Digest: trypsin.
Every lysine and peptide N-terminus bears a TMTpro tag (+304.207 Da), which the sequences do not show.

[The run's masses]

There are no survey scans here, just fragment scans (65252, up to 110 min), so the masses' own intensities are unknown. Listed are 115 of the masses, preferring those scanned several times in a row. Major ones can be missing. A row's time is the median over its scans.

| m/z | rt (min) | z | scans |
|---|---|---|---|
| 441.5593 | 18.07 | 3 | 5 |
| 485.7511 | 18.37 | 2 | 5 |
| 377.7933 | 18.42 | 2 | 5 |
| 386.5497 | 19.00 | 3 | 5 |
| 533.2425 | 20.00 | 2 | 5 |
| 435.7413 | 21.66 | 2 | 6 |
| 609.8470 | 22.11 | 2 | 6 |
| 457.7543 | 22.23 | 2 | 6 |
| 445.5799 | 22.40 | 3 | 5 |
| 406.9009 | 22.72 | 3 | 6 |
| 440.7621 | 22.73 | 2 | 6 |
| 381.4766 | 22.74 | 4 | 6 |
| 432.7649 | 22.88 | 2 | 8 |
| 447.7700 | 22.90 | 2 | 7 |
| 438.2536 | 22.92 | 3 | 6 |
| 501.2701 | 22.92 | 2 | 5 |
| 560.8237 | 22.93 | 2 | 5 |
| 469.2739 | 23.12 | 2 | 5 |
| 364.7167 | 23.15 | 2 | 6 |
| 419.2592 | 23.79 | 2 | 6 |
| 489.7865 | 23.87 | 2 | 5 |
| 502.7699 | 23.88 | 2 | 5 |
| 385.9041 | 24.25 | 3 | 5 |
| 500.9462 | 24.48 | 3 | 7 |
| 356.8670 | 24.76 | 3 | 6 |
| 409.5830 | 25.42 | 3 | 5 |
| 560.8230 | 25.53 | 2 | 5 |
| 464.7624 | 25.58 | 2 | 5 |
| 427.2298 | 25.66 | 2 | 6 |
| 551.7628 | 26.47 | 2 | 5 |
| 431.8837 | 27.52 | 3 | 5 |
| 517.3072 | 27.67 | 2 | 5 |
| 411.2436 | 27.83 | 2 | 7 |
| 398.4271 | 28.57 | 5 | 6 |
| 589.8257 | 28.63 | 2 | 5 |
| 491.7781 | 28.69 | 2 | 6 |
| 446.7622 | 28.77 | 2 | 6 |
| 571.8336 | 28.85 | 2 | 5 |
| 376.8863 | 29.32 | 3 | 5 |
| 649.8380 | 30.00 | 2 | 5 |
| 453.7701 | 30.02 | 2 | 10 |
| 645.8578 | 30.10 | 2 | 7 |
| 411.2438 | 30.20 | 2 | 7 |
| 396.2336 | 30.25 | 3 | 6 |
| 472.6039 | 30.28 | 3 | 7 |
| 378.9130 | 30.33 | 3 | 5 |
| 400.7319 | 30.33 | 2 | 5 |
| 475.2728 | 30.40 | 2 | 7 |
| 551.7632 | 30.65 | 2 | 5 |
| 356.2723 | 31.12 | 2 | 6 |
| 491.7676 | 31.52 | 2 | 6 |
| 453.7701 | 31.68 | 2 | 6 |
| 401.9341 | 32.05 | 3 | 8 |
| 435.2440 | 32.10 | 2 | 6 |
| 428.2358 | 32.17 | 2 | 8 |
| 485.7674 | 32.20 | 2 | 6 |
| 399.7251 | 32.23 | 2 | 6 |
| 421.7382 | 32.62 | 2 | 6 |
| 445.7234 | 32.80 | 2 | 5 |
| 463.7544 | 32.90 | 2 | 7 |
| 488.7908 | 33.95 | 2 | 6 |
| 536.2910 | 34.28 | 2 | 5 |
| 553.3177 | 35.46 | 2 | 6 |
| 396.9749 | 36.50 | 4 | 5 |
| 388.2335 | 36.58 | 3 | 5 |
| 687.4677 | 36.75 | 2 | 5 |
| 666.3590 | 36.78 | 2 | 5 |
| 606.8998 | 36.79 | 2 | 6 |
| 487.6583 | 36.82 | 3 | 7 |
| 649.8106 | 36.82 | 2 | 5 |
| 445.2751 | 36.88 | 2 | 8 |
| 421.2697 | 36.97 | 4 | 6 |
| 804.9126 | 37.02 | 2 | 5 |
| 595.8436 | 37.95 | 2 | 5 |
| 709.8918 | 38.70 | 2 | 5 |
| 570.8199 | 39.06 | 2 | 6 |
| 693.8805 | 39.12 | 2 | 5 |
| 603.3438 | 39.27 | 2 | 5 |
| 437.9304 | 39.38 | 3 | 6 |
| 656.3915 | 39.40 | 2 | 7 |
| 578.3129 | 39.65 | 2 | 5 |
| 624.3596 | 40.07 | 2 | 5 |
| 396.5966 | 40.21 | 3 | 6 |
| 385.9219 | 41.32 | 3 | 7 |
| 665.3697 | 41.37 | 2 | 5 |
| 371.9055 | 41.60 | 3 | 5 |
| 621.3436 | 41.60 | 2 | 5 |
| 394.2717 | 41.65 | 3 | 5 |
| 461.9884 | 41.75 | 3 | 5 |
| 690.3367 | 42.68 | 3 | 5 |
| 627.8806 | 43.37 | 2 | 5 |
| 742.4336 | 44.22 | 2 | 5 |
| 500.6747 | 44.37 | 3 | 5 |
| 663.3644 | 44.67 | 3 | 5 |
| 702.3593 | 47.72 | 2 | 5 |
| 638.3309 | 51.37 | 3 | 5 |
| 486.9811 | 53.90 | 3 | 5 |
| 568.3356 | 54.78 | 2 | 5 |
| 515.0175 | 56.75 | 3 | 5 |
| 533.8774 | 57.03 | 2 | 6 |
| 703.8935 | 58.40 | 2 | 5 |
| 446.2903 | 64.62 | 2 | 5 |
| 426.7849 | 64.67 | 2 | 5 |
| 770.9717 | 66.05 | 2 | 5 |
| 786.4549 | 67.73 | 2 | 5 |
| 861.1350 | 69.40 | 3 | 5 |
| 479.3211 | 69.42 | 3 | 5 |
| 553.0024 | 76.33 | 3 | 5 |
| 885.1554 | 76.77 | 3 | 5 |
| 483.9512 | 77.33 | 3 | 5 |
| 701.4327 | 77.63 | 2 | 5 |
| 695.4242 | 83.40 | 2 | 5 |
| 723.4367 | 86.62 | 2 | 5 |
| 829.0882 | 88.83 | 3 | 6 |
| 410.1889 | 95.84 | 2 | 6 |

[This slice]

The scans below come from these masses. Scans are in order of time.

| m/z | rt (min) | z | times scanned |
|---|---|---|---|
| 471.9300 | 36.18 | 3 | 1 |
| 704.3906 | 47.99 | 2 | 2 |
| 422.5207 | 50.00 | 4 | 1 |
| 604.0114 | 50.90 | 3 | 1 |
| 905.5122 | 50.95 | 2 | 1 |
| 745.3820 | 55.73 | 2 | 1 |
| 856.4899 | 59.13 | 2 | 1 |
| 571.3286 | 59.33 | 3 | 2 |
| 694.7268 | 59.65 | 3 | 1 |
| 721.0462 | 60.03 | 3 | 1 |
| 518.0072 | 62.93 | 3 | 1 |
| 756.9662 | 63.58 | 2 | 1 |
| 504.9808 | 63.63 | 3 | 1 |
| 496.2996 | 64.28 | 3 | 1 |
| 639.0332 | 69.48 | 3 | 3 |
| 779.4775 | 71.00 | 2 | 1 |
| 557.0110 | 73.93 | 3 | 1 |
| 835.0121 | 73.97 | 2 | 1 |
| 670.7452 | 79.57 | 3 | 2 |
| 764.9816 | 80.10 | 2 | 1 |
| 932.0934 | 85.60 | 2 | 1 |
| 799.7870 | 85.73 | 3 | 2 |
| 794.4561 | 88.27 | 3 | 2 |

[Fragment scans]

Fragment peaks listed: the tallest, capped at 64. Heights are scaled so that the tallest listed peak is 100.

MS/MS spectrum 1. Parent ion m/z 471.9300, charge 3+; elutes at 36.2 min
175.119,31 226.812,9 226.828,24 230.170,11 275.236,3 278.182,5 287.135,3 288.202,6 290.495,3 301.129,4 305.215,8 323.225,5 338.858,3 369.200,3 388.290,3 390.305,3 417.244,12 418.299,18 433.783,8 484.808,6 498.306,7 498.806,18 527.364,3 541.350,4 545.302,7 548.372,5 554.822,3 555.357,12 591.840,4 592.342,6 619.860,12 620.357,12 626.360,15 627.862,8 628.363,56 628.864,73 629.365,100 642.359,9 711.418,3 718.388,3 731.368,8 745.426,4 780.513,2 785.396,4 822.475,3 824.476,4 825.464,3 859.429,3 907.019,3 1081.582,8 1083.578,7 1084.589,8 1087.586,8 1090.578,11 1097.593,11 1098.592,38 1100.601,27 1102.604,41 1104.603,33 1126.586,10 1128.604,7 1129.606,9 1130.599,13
Rank 1: LHQGEAGELR
Certainty: good
Interpreted peaks:
- 175.12: y1
- 278.18: b2^2+
- 288.20: y2
- 305.22: cleaved tag
- 390.31: a1
- 417.24: y3
- 418.30: b1
- 527.36: a2
- 545.30: y5
- 555.36: b2
- 731.37: y7
- 859.43: y8
- 1098.59: a8
- 1126.59: b8

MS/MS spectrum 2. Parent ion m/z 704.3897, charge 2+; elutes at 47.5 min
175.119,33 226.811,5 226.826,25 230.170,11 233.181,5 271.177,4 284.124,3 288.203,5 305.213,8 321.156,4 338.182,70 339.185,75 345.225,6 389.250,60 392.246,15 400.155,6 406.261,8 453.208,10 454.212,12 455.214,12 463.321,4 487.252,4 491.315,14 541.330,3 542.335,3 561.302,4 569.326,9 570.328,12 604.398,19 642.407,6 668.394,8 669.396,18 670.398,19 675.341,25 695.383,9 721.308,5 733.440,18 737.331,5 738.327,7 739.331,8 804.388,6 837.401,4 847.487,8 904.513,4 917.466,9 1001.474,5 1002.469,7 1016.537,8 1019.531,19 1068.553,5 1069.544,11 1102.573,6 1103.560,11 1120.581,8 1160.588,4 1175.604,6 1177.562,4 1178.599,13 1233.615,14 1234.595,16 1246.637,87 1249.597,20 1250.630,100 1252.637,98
Rank 1: SVIENGDTIR
Certainty: firm
Interpreted peaks:
- 175.12: y1
- 271.18: y2-17
- 288.20: y2
- 305.21: cleaved tag
- 389.25: y3
- 392.25: b1
- 463.32: a2
- 487.25: y4-17
- 491.32: b2
- 561.30: y5
- 604.40: b3
- 675.34: y6
- 695.38: precursor-18^2+
- 733.44: b4
- 804.39: y7
- 847.49: b5
- 904.51: b6
- 917.47: y8
- 1016.54: y9
- 1019.53: b7
- 1102.57: b8-18
- 1103.56: b8-17
- 1120.58: b8

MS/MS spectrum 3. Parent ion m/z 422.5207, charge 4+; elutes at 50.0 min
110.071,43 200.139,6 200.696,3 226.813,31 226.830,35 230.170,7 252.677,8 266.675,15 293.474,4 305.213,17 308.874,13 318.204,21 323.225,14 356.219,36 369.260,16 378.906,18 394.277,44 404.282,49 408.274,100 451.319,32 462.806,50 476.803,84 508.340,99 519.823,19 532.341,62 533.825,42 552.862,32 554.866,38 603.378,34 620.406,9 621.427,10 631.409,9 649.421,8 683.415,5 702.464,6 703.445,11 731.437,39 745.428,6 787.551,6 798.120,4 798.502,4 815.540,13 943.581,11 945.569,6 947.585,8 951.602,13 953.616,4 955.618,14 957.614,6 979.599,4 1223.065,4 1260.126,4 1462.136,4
Rank 1: RAGLLHNIGK
Certainty: firm
Interpreted peaks:
- 110.07: imm H
- 305.21: cleaved tag
- 318.20: b6^3+
- 356.22: b7^3+
- 408.27: b5^2+
- 451.32: y1
- 476.80: b6^2+
- 508.34: y2
- 533.83: b7^2+
- 621.43: y3
- 787.55: a5
- 815.54: b5

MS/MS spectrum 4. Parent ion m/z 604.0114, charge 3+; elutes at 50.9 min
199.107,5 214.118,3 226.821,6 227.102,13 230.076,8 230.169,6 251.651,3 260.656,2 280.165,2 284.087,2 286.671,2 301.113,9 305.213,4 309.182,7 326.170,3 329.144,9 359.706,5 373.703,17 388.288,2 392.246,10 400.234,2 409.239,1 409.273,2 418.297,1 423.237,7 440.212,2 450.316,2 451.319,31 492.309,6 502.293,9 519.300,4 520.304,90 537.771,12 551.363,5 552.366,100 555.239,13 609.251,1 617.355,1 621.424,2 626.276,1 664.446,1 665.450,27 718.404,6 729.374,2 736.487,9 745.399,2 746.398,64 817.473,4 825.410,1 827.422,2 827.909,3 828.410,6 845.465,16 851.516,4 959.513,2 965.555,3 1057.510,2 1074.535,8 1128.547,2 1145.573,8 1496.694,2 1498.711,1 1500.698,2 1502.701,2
Rank 1: SQPEVNDAITK
Certainty: firm
Interpreted peaks:
- 199.11: internal-PE-28
- 214.12: internal-VN
- 227.10: internal-PE
- 230.08: internal-ND
- 301.11: internal-NDA
- 305.21: cleaved tag
- 326.17: internal-PEV
- 329.14: internal-VND
- 392.25: b1
- 440.21: internal-PEVN
- 451.32: y1
- 492.31: a2
- 502.29: b2-18
- 520.30: b2
- 552.37: y2
- 555.24: internal-PEVND
- 617.36: b3
- 626.28: internal-PEVNDA
- 665.45: y3
- 718.40: a4
- 729.37: b4-17
- 736.49: y4
- 746.40: b4
- 817.47: a5
- 845.47: b5
- 851.52: y5
- 959.51: b6
- 965.56: y6
- 1057.51: b7-17
- 1074.54: b7
- 1128.55: b8-17
- 1145.57: b8

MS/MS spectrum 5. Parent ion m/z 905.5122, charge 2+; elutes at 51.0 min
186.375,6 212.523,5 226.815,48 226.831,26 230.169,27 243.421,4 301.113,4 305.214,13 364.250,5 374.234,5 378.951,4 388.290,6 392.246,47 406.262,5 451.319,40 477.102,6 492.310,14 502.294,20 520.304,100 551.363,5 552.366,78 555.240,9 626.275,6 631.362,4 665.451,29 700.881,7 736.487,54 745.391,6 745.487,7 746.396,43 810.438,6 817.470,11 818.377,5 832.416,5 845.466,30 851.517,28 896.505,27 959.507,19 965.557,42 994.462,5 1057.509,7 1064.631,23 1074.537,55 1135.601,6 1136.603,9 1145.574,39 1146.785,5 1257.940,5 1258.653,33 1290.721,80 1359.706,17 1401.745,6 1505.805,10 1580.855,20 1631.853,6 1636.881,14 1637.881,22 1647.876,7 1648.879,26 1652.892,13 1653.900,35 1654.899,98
The same neutral mass as scan 4, in a different charge state and at about the same time. Shared peaks include scan 4's b7, b8, y1, y2, y3, y4, y5 and y6.
Rank 1: SQPEVNDAITK
Certainty: firm
Interpreted peaks:
- 301.11: internal-NDA
- 305.21: cleaved tag
- 364.25: a1
- 392.25: b1
- 451.32: y1
- 492.31: a2
- 502.29: b2-18
- 520.30: b2
- 552.37: y2
- 555.24: internal-PEVND
- 626.28: internal-PEVNDA
- 665.45: y3
- 700.88: y10-18^2+
- 736.49: y4
- 746.40: b4
- 817.47: a5
- 845.47: b5
- 851.52: y5
- 896.51: precursor-18^2+
- 959.51: b6
- 965.56: y6
- 1057.51: b7-17
- 1064.63: y7
- 1074.54: b7
- 1145.57: b8
- 1258.65: b9
- 1290.72: y9
- 1359.71: b10
- 1401.75: y10-17

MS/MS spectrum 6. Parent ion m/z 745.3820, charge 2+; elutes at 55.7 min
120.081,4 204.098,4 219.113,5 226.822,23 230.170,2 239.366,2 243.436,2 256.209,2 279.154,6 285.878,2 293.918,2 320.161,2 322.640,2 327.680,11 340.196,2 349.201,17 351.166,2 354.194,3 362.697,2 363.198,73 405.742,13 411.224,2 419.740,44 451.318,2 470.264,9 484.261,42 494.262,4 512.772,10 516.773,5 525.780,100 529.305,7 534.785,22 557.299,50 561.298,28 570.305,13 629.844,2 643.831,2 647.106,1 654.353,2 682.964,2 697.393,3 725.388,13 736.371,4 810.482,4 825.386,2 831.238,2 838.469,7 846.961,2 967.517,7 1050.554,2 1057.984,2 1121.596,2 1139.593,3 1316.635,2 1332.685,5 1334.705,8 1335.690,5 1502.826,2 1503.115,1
Rank 1: DHPAIETAFAN
Certainty: firm
Interpreted peaks:
- 120.08: imm F
- 204.10: y2
- 219.11: internal-AF
- 320.16: internal-TAF
- 351.17: y3
- 411.22: internal-PAIE
- 419.74: b5^2+
- 484.26: b6^2+
- 525.78: b7-18^2+
- 529.31: a2
- 534.79: b7^2+
- 557.30: b2
- 561.30: b8-18^2+
- 570.31: b8^2+
- 654.35: b3
- 697.39: a4
- 725.39: b4
- 736.37: precursor-18^2+
- 810.48: a5
- 838.47: b5
- 967.52: b6
- 1050.55: b7-18
- 1121.60: b8-18
- 1139.59: b8

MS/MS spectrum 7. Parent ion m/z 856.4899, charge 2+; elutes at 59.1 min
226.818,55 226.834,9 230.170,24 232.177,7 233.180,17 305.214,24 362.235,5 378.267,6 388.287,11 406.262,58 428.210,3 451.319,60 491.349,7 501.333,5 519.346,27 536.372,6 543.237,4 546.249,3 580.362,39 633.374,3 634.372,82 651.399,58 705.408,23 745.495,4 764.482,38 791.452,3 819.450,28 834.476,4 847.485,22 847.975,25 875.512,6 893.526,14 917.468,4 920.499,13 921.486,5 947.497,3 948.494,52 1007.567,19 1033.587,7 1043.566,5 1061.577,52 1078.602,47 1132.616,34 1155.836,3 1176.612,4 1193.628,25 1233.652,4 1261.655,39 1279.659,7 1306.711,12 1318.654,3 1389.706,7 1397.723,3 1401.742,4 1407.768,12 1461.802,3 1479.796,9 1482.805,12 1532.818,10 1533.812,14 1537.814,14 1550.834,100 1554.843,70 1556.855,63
Rank 1: TIDANELAEK
Certainty: firm
Interpreted peaks:
- 305.21: cleaved tag
- 378.27: a1
- 406.26: b1
- 428.21: internal-ANEL
- 451.32: y1
- 491.35: a2
- 501.33: b2-18
- 519.35: b2
- 580.36: y2
- 634.37: b3
- 651.40: y3
- 705.41: b4
- 764.48: y4
- 791.45: a5
- 819.45: b5
- 847.49: precursor-18^2+
- 847.98: precursor-17^2+
- 875.51: y5-18
- 893.53: y5
- 920.50: a6
- 948.49: b6
- 1007.57: y6
- 1033.59: a7
- 1043.57: b7-18
- 1061.58: b7
- 1078.60: y7
- 1132.62: b8
- 1176.61: y8-17
- 1193.63: y8
- 1261.66: b9
- 1306.71: y9

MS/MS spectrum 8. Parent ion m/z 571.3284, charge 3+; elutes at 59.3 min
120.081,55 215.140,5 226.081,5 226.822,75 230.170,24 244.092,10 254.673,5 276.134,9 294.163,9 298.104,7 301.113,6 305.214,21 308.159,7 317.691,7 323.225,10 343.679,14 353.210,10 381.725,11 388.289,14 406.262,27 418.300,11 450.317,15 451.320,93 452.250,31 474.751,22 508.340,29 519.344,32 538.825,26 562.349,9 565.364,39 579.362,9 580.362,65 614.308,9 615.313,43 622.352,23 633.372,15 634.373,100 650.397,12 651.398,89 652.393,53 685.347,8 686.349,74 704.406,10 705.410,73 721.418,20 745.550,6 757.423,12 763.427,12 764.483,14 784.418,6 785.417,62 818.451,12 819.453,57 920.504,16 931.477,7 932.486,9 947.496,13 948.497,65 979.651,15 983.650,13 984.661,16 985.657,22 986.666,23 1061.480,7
The same neutral mass as scan 7, at another charge and at about the same time. Recurring here: scan 7's b3, b4, b5, b6, y1, y2, y3 and y4.
Rank 1: TIDANELAEK
Certainty: firm
Interpreted peaks:
- 301.11: internal-DAN
- 305.21: cleaved tag
- 317.69: y3-17^2+
- 406.26: b1
- 451.32: y1
- 519.34: b2
- 562.35: y2-18
- 580.36: y2
- 634.37: b3
- 651.40: y3
- 705.41: b4
- 764.48: y4
- 819.45: b5
- 920.50: a6
- 931.48: b6-17
- 948.50: b6

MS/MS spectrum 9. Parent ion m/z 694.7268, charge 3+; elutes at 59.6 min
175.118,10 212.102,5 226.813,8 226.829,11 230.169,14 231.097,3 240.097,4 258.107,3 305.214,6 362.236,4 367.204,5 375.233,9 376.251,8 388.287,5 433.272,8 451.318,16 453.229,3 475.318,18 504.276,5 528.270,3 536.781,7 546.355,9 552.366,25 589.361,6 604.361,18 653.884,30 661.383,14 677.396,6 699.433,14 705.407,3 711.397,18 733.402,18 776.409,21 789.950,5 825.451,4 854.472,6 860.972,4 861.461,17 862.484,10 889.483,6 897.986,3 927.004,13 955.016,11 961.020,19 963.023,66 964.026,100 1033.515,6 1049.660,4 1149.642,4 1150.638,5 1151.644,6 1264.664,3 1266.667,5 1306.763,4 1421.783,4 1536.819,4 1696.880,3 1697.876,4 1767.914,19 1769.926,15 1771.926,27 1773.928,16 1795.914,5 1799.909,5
Rank 1: GALDDEQLKESIR
Certainty: firm
Interpreted peaks:
- 175.12: y1
- 305.21: cleaved tag
- 362.24: b1
- 375.23: y3
- 433.27: b2
- 504.28: y4
- 546.36: b3
- 589.36: y7^2+
- 653.88: y8^2+
- 661.38: b4
- 711.40: y9^2+
- 776.41: b5
- 789.95: b9^2+
- 825.45: y11^2+
- 854.47: b10^2+
- 860.97: y12^2+
- 889.48: b11-17^2+
- 897.99: b11^2+
- 1033.52: b7
- 1049.66: y6
- 1306.76: y8
- 1421.78: y9
- 1536.82: y10
Probably co-isolated: AVEEQQTEYFTK [z=3] - y1 451.32, b2 475.32, y2 552.37, b3 604.36, y3 699.43, b4 733.40, b5 861.46

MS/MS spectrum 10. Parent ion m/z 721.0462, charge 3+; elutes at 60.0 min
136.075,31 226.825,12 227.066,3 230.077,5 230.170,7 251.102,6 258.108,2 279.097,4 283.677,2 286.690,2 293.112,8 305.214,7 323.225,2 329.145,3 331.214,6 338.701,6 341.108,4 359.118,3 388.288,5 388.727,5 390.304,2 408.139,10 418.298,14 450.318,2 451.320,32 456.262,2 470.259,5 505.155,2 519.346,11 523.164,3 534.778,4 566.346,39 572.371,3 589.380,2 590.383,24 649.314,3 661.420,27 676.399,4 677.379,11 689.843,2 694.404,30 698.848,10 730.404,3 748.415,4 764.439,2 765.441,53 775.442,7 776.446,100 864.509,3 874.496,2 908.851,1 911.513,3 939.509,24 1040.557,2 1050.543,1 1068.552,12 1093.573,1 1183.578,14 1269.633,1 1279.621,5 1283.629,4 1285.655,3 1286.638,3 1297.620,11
Rank 1: LTAADYEDNVAQDK
Certainty: firm
Interpreted peaks:
- 136.08: imm Y
- 230.08: internal-DN
- 251.10: internal-DY-28
- 258.11: internal-AAD
- 279.10: internal-DY
- 283.68: y2^2+
- 293.11: internal-YE
- 305.21: cleaved tag
- 329.15: internal-DNV
- 338.70: y3-18^2+
- 341.11: internal-EDN-18
- 359.12: internal-EDN
- 390.30: a1
- 408.14: internal-DYE
- 418.30: b1
- 451.32: y1
- 519.35: b2
- 523.16: internal-DYED
- 566.35: y2
- 572.37: b3-18
- 590.38: b3
- 661.42: b4
- 676.40: y3-18
- 677.38: y3-17
- 694.40: y3
- 748.42: y4-17
- 765.44: y4
- 776.45: b5
- 864.51: y5
- 911.51: a6
- 939.51: b6
- 1040.56: a7
- 1050.54: b7-18
- 1068.55: b7
- 1093.57: y7
- 1183.58: b8
- 1269.63: a9
- 1279.62: b9-18
- 1297.62: b9

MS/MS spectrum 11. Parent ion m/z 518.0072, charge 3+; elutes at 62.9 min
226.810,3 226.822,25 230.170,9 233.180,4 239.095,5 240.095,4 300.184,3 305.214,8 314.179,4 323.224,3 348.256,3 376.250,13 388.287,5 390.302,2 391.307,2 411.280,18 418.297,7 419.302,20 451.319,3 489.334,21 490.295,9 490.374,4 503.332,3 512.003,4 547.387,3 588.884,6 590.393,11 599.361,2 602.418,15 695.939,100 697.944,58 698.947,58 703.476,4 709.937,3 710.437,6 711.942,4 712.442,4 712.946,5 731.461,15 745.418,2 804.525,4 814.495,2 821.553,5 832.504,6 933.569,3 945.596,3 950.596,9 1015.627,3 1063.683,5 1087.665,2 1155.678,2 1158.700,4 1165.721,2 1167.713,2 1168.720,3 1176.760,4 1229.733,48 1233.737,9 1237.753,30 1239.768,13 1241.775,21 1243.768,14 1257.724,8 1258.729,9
Rank 1: ALIETIKR
Certainty: firm
Interpreted peaks:
- 305.21: cleaved tag
- 348.26: a1
- 376.25: b1
- 411.28: y4^2+
- 489.33: b2
- 512.00: precursor-18^3+
- 588.88: y7^2+
- 590.39: y2-17
- 602.42: b3
- 703.48: y3-17
- 731.46: b4
- 804.53: y4-17
- 814.50: b5-18
- 821.55: y4
- 832.50: b5
- 933.57: y5-17
- 945.60: b6
- 950.60: y5
- 1063.68: y6
- 1176.76: y7

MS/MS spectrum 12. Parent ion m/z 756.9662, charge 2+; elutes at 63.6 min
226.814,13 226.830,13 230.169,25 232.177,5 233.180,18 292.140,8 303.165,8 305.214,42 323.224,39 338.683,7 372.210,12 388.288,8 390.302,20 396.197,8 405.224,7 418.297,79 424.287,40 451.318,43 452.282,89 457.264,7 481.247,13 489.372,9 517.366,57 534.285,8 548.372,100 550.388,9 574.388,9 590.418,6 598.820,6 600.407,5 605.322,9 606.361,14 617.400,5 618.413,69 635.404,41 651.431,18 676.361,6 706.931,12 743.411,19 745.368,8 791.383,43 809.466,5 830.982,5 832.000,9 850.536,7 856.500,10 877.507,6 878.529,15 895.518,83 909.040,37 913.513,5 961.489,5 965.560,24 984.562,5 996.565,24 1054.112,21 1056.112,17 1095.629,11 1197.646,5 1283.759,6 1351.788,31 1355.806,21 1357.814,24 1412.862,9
Rank 1: LVTPYSPK
Certainty: firm
Interpreted peaks:
- 305.21: cleaved tag
- 390.30: a1
- 418.30: b1
- 451.32: y1
- 489.37: a2
- 517.37: b2
- 548.37: y2
- 590.42: a3
- 600.41: b3-18
- 618.41: b3
- 635.40: y3
- 850.54: a5
- 877.51: y5-18
- 878.53: b5
- 895.52: y5
- 965.56: b6
- 996.57: y6
- 1095.63: y7
Probably co-isolated: NDAADLGAAGGM(+15.99)GGMGGMGGM(+15.99)M [z=3] - b2 534.29, b3 605.32, b4 676.36, b5 791.38, b7 961.49

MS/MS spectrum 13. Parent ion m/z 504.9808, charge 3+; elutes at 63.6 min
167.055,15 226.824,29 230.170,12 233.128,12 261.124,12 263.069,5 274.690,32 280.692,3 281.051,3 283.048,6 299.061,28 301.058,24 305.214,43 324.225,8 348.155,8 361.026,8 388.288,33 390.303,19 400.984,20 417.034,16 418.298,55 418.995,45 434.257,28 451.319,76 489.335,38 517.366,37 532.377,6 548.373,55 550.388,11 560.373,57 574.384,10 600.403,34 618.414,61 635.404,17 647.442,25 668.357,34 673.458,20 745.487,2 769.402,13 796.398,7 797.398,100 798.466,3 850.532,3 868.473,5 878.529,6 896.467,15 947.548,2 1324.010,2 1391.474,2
Same neutral mass as scan 12, at another charge and at about the same time. Recurring here: scan 12's b1, b2, b3, b5, y1, y2 and y3.
Rank 1: LVTPYSPK
Certainty: firm
Interpreted peaks:
- 274.69: y2^2+
- 305.21: cleaved tag
- 348.16: internal-PYS
- 390.30: a1
- 418.30: b1
- 451.32: y1
- 517.37: b2
- 548.37: y2
- 600.40: b3-18
- 618.41: b3
- 635.40: y3
- 798.47: y4
- 850.53: a5
- 878.53: b5
- 947.55: b6-18

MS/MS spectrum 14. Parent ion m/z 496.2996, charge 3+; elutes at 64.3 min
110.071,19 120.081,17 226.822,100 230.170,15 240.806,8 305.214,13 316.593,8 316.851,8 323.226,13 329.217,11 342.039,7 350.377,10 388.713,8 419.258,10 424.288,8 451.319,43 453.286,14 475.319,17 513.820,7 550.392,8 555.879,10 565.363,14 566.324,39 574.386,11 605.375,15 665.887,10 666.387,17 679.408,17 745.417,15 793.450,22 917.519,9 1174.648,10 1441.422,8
Rank 1: unassigned

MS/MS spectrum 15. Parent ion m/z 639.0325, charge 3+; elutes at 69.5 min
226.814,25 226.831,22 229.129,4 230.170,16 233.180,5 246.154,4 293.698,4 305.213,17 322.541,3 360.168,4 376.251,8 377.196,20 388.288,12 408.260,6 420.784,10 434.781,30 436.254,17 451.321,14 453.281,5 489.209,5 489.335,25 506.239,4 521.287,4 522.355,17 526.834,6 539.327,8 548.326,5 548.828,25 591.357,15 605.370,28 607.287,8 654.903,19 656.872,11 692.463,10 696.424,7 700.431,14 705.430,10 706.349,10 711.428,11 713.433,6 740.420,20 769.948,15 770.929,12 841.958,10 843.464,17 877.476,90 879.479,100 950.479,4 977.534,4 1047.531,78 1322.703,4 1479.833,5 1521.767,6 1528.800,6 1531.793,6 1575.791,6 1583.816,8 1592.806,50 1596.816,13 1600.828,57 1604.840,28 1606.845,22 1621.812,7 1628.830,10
Rank 1: MKPMIVTEMAR
Certainty: firm
Interpreted peaks:
- 229.13: y2-17
- 246.15: y2
- 305.21: cleaved tag
- 360.17: y3-17
- 377.20: y3
- 408.26: a1
- 434.78: b2^2+
- 436.25: b1
- 489.21: y4-17
- 506.24: y4
- 548.83: b4^2+
- 605.37: b5^2+
- 607.29: y5
- 654.90: b6^2+
- 696.42: b7-18^2+
- 705.43: b7^2+
- 706.35: y6
- 740.42: y10^2+
- 769.95: b8^2+
- 950.48: y8
- 1047.53: y9
- 1479.83: y10

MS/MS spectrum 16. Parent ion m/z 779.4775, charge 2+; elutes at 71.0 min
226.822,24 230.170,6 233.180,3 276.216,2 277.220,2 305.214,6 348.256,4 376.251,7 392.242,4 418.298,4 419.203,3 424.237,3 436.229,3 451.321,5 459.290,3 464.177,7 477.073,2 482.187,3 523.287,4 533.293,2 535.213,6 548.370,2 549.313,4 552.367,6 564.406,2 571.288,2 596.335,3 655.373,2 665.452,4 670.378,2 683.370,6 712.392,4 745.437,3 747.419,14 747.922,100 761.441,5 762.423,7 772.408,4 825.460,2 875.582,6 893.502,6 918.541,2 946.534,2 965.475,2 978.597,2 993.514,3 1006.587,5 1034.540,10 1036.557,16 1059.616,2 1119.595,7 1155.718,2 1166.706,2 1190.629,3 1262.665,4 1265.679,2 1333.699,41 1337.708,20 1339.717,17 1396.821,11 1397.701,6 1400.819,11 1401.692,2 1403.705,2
Rank 1: SFGSPLITK
Certainty: good
Interpreted peaks:
- 305.21: cleaved tag
- 392.24: b1
- 451.32: y1
- 552.37: y2
- 596.34: b3
- 655.37: a4
- 665.45: y3
- 683.37: b4
- 875.58: y5
- 893.50: b6
- 978.60: a7
- 1006.59: b7
- 1166.71: y8
Probably co-isolated: AM(+15.99)PNLYIGFGR [z=2] - y4 436.23, b2 523.29, y5 549.31, y7 825.46, y9 1036.56

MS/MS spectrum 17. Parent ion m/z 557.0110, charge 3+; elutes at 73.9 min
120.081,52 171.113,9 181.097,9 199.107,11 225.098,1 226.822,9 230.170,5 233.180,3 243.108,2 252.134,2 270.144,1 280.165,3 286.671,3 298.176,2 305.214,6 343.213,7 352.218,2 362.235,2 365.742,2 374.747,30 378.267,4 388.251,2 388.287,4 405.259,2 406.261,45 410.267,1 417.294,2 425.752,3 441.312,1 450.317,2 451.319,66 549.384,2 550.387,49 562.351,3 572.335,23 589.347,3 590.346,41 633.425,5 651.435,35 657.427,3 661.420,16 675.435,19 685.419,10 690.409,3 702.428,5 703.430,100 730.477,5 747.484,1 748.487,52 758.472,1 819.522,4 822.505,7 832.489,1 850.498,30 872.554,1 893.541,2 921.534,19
Rank 1: TPSLFAPTVK
Certainty: firm
Interpreted peaks:
- 120.08: imm F
- 171.11: internal-PT-28
- 181.10: internal-PT-18
- 199.11: internal-PT
- 252.13: internal-APT-18
- 270.14: internal-APT
- 280.17: internal-PSL-18
- 298.18: internal-PSL
- 305.21: cleaved tag
- 365.74: y4-18^2+
- 374.75: y4^2+
- 378.27: a1
- 406.26: b1
- 410.27: y5^2+
- 451.32: y1
- 550.39: y2
- 562.35: a3
- 572.34: b3-18
- 590.35: b3
- 633.43: y3-18
- 651.44: y3
- 675.44: a4
- 685.42: b4-18
- 703.43: b4
- 730.48: y4-18
- 748.49: y4
- 819.52: y5
- 822.51: a5
- 832.49: b5-18
- 850.50: b5
- 893.54: a6
- 921.53: b6

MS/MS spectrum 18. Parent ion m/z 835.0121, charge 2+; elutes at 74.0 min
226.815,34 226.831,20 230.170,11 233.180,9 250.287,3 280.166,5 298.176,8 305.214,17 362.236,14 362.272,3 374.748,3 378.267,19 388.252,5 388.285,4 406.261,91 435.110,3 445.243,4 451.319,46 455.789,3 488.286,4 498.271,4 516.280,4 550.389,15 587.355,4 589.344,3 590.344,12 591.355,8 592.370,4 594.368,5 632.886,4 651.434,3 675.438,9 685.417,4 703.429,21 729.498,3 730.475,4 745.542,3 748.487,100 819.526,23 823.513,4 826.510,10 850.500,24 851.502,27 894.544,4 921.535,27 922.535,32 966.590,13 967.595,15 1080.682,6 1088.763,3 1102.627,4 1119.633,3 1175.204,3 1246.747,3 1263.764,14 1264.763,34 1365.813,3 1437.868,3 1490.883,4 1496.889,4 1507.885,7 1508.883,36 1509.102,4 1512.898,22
Same neutral mass as scan 17, at another charge and at about the same time. Recurring here: scan 17's b4, b5, b6, y1, y2, y3, y4 and y5.
Rank 1: TPSLFAPTVK
Certainty: firm
Interpreted peaks:
- 280.17: internal-PSL-18
- 298.18: internal-PSL
- 305.21: cleaved tag
- 378.27: a1
- 406.26: b1
- 445.24: internal-PSLF
- 451.32: y1
- 516.28: internal-PSLFA
- 550.39: y2
- 590.34: b3
- 651.43: y3
- 675.44: a4
- 685.42: b4-18
- 703.43: b4
- 730.48: y4-18
- 748.49: y4
- 819.53: y5
- 850.50: b5
- 921.54: b6
- 966.59: y6
- 967.60: y6 13C
- 1119.63: b8
- 1263.76: y9

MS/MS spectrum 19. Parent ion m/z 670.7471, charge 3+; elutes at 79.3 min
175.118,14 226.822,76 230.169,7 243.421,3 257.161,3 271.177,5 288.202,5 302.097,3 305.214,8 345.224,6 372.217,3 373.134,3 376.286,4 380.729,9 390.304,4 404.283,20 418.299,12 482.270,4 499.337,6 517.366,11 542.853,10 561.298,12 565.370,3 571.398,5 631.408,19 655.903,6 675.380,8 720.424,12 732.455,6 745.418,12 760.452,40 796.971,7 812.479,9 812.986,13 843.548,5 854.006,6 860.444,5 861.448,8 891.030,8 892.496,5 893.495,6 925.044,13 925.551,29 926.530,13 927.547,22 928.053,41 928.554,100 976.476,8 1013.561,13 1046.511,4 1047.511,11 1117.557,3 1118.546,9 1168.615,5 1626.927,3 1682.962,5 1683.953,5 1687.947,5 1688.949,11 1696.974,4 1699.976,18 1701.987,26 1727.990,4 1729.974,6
Rank 1: LFKSPEEIAVLR
Certainty: firm
Interpreted peaks:
- 175.12: y1
- 271.18: y2-17
- 288.20: y2
- 305.21: cleaved tag
- 390.30: a1
- 418.30: b1
- 499.34: b3^2+
- 542.85: b4^2+
- 565.37: b2
- 571.40: y5
- 655.90: b6^2+
- 720.42: b7^2+
- 796.97: y11^2+
- 812.48: b9^2+
- 812.99: b9^2+ 13C
- 926.53: y8
- 1013.56: y9
Probably co-isolated: VLNEMAADDALSEAVR [z=3] - y3 345.22, b2 517.37, y5 561.30, b3 631.41, y7 745.42, b4 760.45, y8 860.44, y10 1046.51

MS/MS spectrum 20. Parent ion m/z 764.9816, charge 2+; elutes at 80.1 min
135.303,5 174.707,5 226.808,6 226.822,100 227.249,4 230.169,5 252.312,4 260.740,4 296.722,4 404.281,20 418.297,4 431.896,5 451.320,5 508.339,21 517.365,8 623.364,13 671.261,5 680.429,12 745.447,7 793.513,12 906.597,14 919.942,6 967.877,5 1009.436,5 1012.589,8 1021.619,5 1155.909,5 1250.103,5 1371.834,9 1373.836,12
Rank 1: VIYILN(+0.98)GK
Certainty: firm
Interpreted peaks:
- 404.28: b1
- 451.32: y1
- 508.34: y2
- 517.37: b2
- 623.36: y3
- 680.43: b3
- 793.51: b4
- 906.60: b5
- 1012.59: y6
- 1021.62: b6

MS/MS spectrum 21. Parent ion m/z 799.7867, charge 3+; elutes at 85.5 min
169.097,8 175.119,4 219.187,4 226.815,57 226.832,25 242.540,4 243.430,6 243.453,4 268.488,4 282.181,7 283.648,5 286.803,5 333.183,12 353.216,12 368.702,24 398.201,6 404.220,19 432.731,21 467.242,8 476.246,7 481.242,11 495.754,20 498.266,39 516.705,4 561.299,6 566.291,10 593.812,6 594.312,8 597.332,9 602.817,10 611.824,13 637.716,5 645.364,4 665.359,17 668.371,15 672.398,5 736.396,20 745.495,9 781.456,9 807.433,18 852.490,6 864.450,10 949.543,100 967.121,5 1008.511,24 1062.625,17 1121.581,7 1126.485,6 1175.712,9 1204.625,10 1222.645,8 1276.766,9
Rank 1: NM(+15.99)VAAGSGITLLPALAVPPER
Certainty: firm
Interpreted peaks:
- 169.10: internal-PA
- 175.12: y1
- 282.18: internal-LPA
- 353.22: internal-PALA
- 481.24: y4-17
- 498.27: y4
- 566.29: b2
- 597.33: y5
- 665.36: b3
- 668.37: y6
- 672.40: b4-64
- 736.40: b4
- 781.46: y7
- 807.43: b5
- 852.49: y8
- 864.45: b6
- 949.54: y9
- 1008.51: b8
- 1062.63: y10
- 1121.58: b9
- 1175.71: y11
- 1204.63: b10-18
- 1222.65: b10
- 1276.77: y12

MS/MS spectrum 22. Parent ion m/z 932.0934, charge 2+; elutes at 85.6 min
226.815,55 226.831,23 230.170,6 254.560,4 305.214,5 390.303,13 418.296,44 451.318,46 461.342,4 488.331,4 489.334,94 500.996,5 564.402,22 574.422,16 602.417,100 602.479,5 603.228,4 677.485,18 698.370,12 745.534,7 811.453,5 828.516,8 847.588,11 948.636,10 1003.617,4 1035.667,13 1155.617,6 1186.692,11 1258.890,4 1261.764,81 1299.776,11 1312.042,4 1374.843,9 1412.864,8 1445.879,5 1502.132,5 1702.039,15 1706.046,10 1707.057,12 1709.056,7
Rank 1: LAIPESTGLLIK
Certainty: firm
Interpreted peaks:
- 305.21: cleaved tag
- 390.30: a1
- 418.30: b1
- 451.32: y1
- 461.34: a2
- 489.33: b2
- 564.40: y2
- 574.42: a3
- 602.42: b3
- 677.49: y3
- 828.52: b5
- 847.59: y5
- 948.64: y6
- 1035.67: y7
- 1186.69: b9
- 1261.76: y9
- 1299.78: b10
- 1374.84: y10
- 1412.86: b11
- 1445.88: y11

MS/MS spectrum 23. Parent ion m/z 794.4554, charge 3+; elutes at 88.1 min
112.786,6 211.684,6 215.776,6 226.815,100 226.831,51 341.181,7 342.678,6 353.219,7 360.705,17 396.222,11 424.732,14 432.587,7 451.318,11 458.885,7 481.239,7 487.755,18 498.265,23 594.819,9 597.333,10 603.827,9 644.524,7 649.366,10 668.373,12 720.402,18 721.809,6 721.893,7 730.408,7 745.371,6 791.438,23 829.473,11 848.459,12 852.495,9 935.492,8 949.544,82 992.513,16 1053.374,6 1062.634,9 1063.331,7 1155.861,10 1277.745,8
Relative to scan 21, this peptide measures about 15.99 Da lighter. The peaks in common include that scan's y4, y5, y6, y8, y9 and y10. Moved by the same mass: scan 21's b3 to 649.37, b4 to 720.40, b5 to 791.44, b6 to 848.46, b8 to 992.51.
Rank 1: NMVAAGSGITLLPALAVPPER
Certainty: firm
Interpreted peaks:
- 353.22: internal-PALA
- 481.24: y4-17
- 498.27: y4
- 597.33: y5
- 649.37: b3
- 668.37: y6
- 720.40: b4
- 791.44: b5
- 848.46: b6
- 852.50: y8
- 935.49: b7
- 949.54: y9
- 992.51: b8
- 1062.63: y10

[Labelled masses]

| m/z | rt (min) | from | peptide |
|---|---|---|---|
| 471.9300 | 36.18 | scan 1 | LHQGEAGELR |
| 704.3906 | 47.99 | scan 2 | SVIENGDTIR |
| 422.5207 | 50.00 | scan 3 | RAGLLHNIGK |
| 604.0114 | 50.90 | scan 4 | SQPEVNDAITK |
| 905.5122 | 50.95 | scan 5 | SQPEVNDAITK |
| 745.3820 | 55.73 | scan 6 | DHPAIETAFAN |
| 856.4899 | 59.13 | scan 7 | TIDANELAEK |
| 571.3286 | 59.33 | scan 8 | TIDANELAEK |
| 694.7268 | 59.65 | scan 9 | GALDDEQLKESIR |
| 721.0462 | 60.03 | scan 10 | LTAADYEDNVAQDK |
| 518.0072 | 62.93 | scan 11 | ALIETIKR |
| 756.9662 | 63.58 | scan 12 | LVTPYSPK |
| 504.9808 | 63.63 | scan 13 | LVTPYSPK |
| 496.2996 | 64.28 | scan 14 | unknown |
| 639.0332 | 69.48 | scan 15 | MKPMIVTEMAR |
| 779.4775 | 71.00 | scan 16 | SFGSPLITK |
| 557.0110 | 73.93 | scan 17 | TPSLFAPTVK |
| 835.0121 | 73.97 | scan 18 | TPSLFAPTVK |
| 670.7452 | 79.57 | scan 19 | LFKSPEEIAVLR |
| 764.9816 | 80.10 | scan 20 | VIYILN(+0.98)GK |
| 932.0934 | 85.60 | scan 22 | LAIPESTGLLIK |
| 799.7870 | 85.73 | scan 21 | NM(+15.99)VAAGSGITLLPALAVPPER |
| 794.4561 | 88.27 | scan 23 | NMVAAGSGITLLPALAVPPER |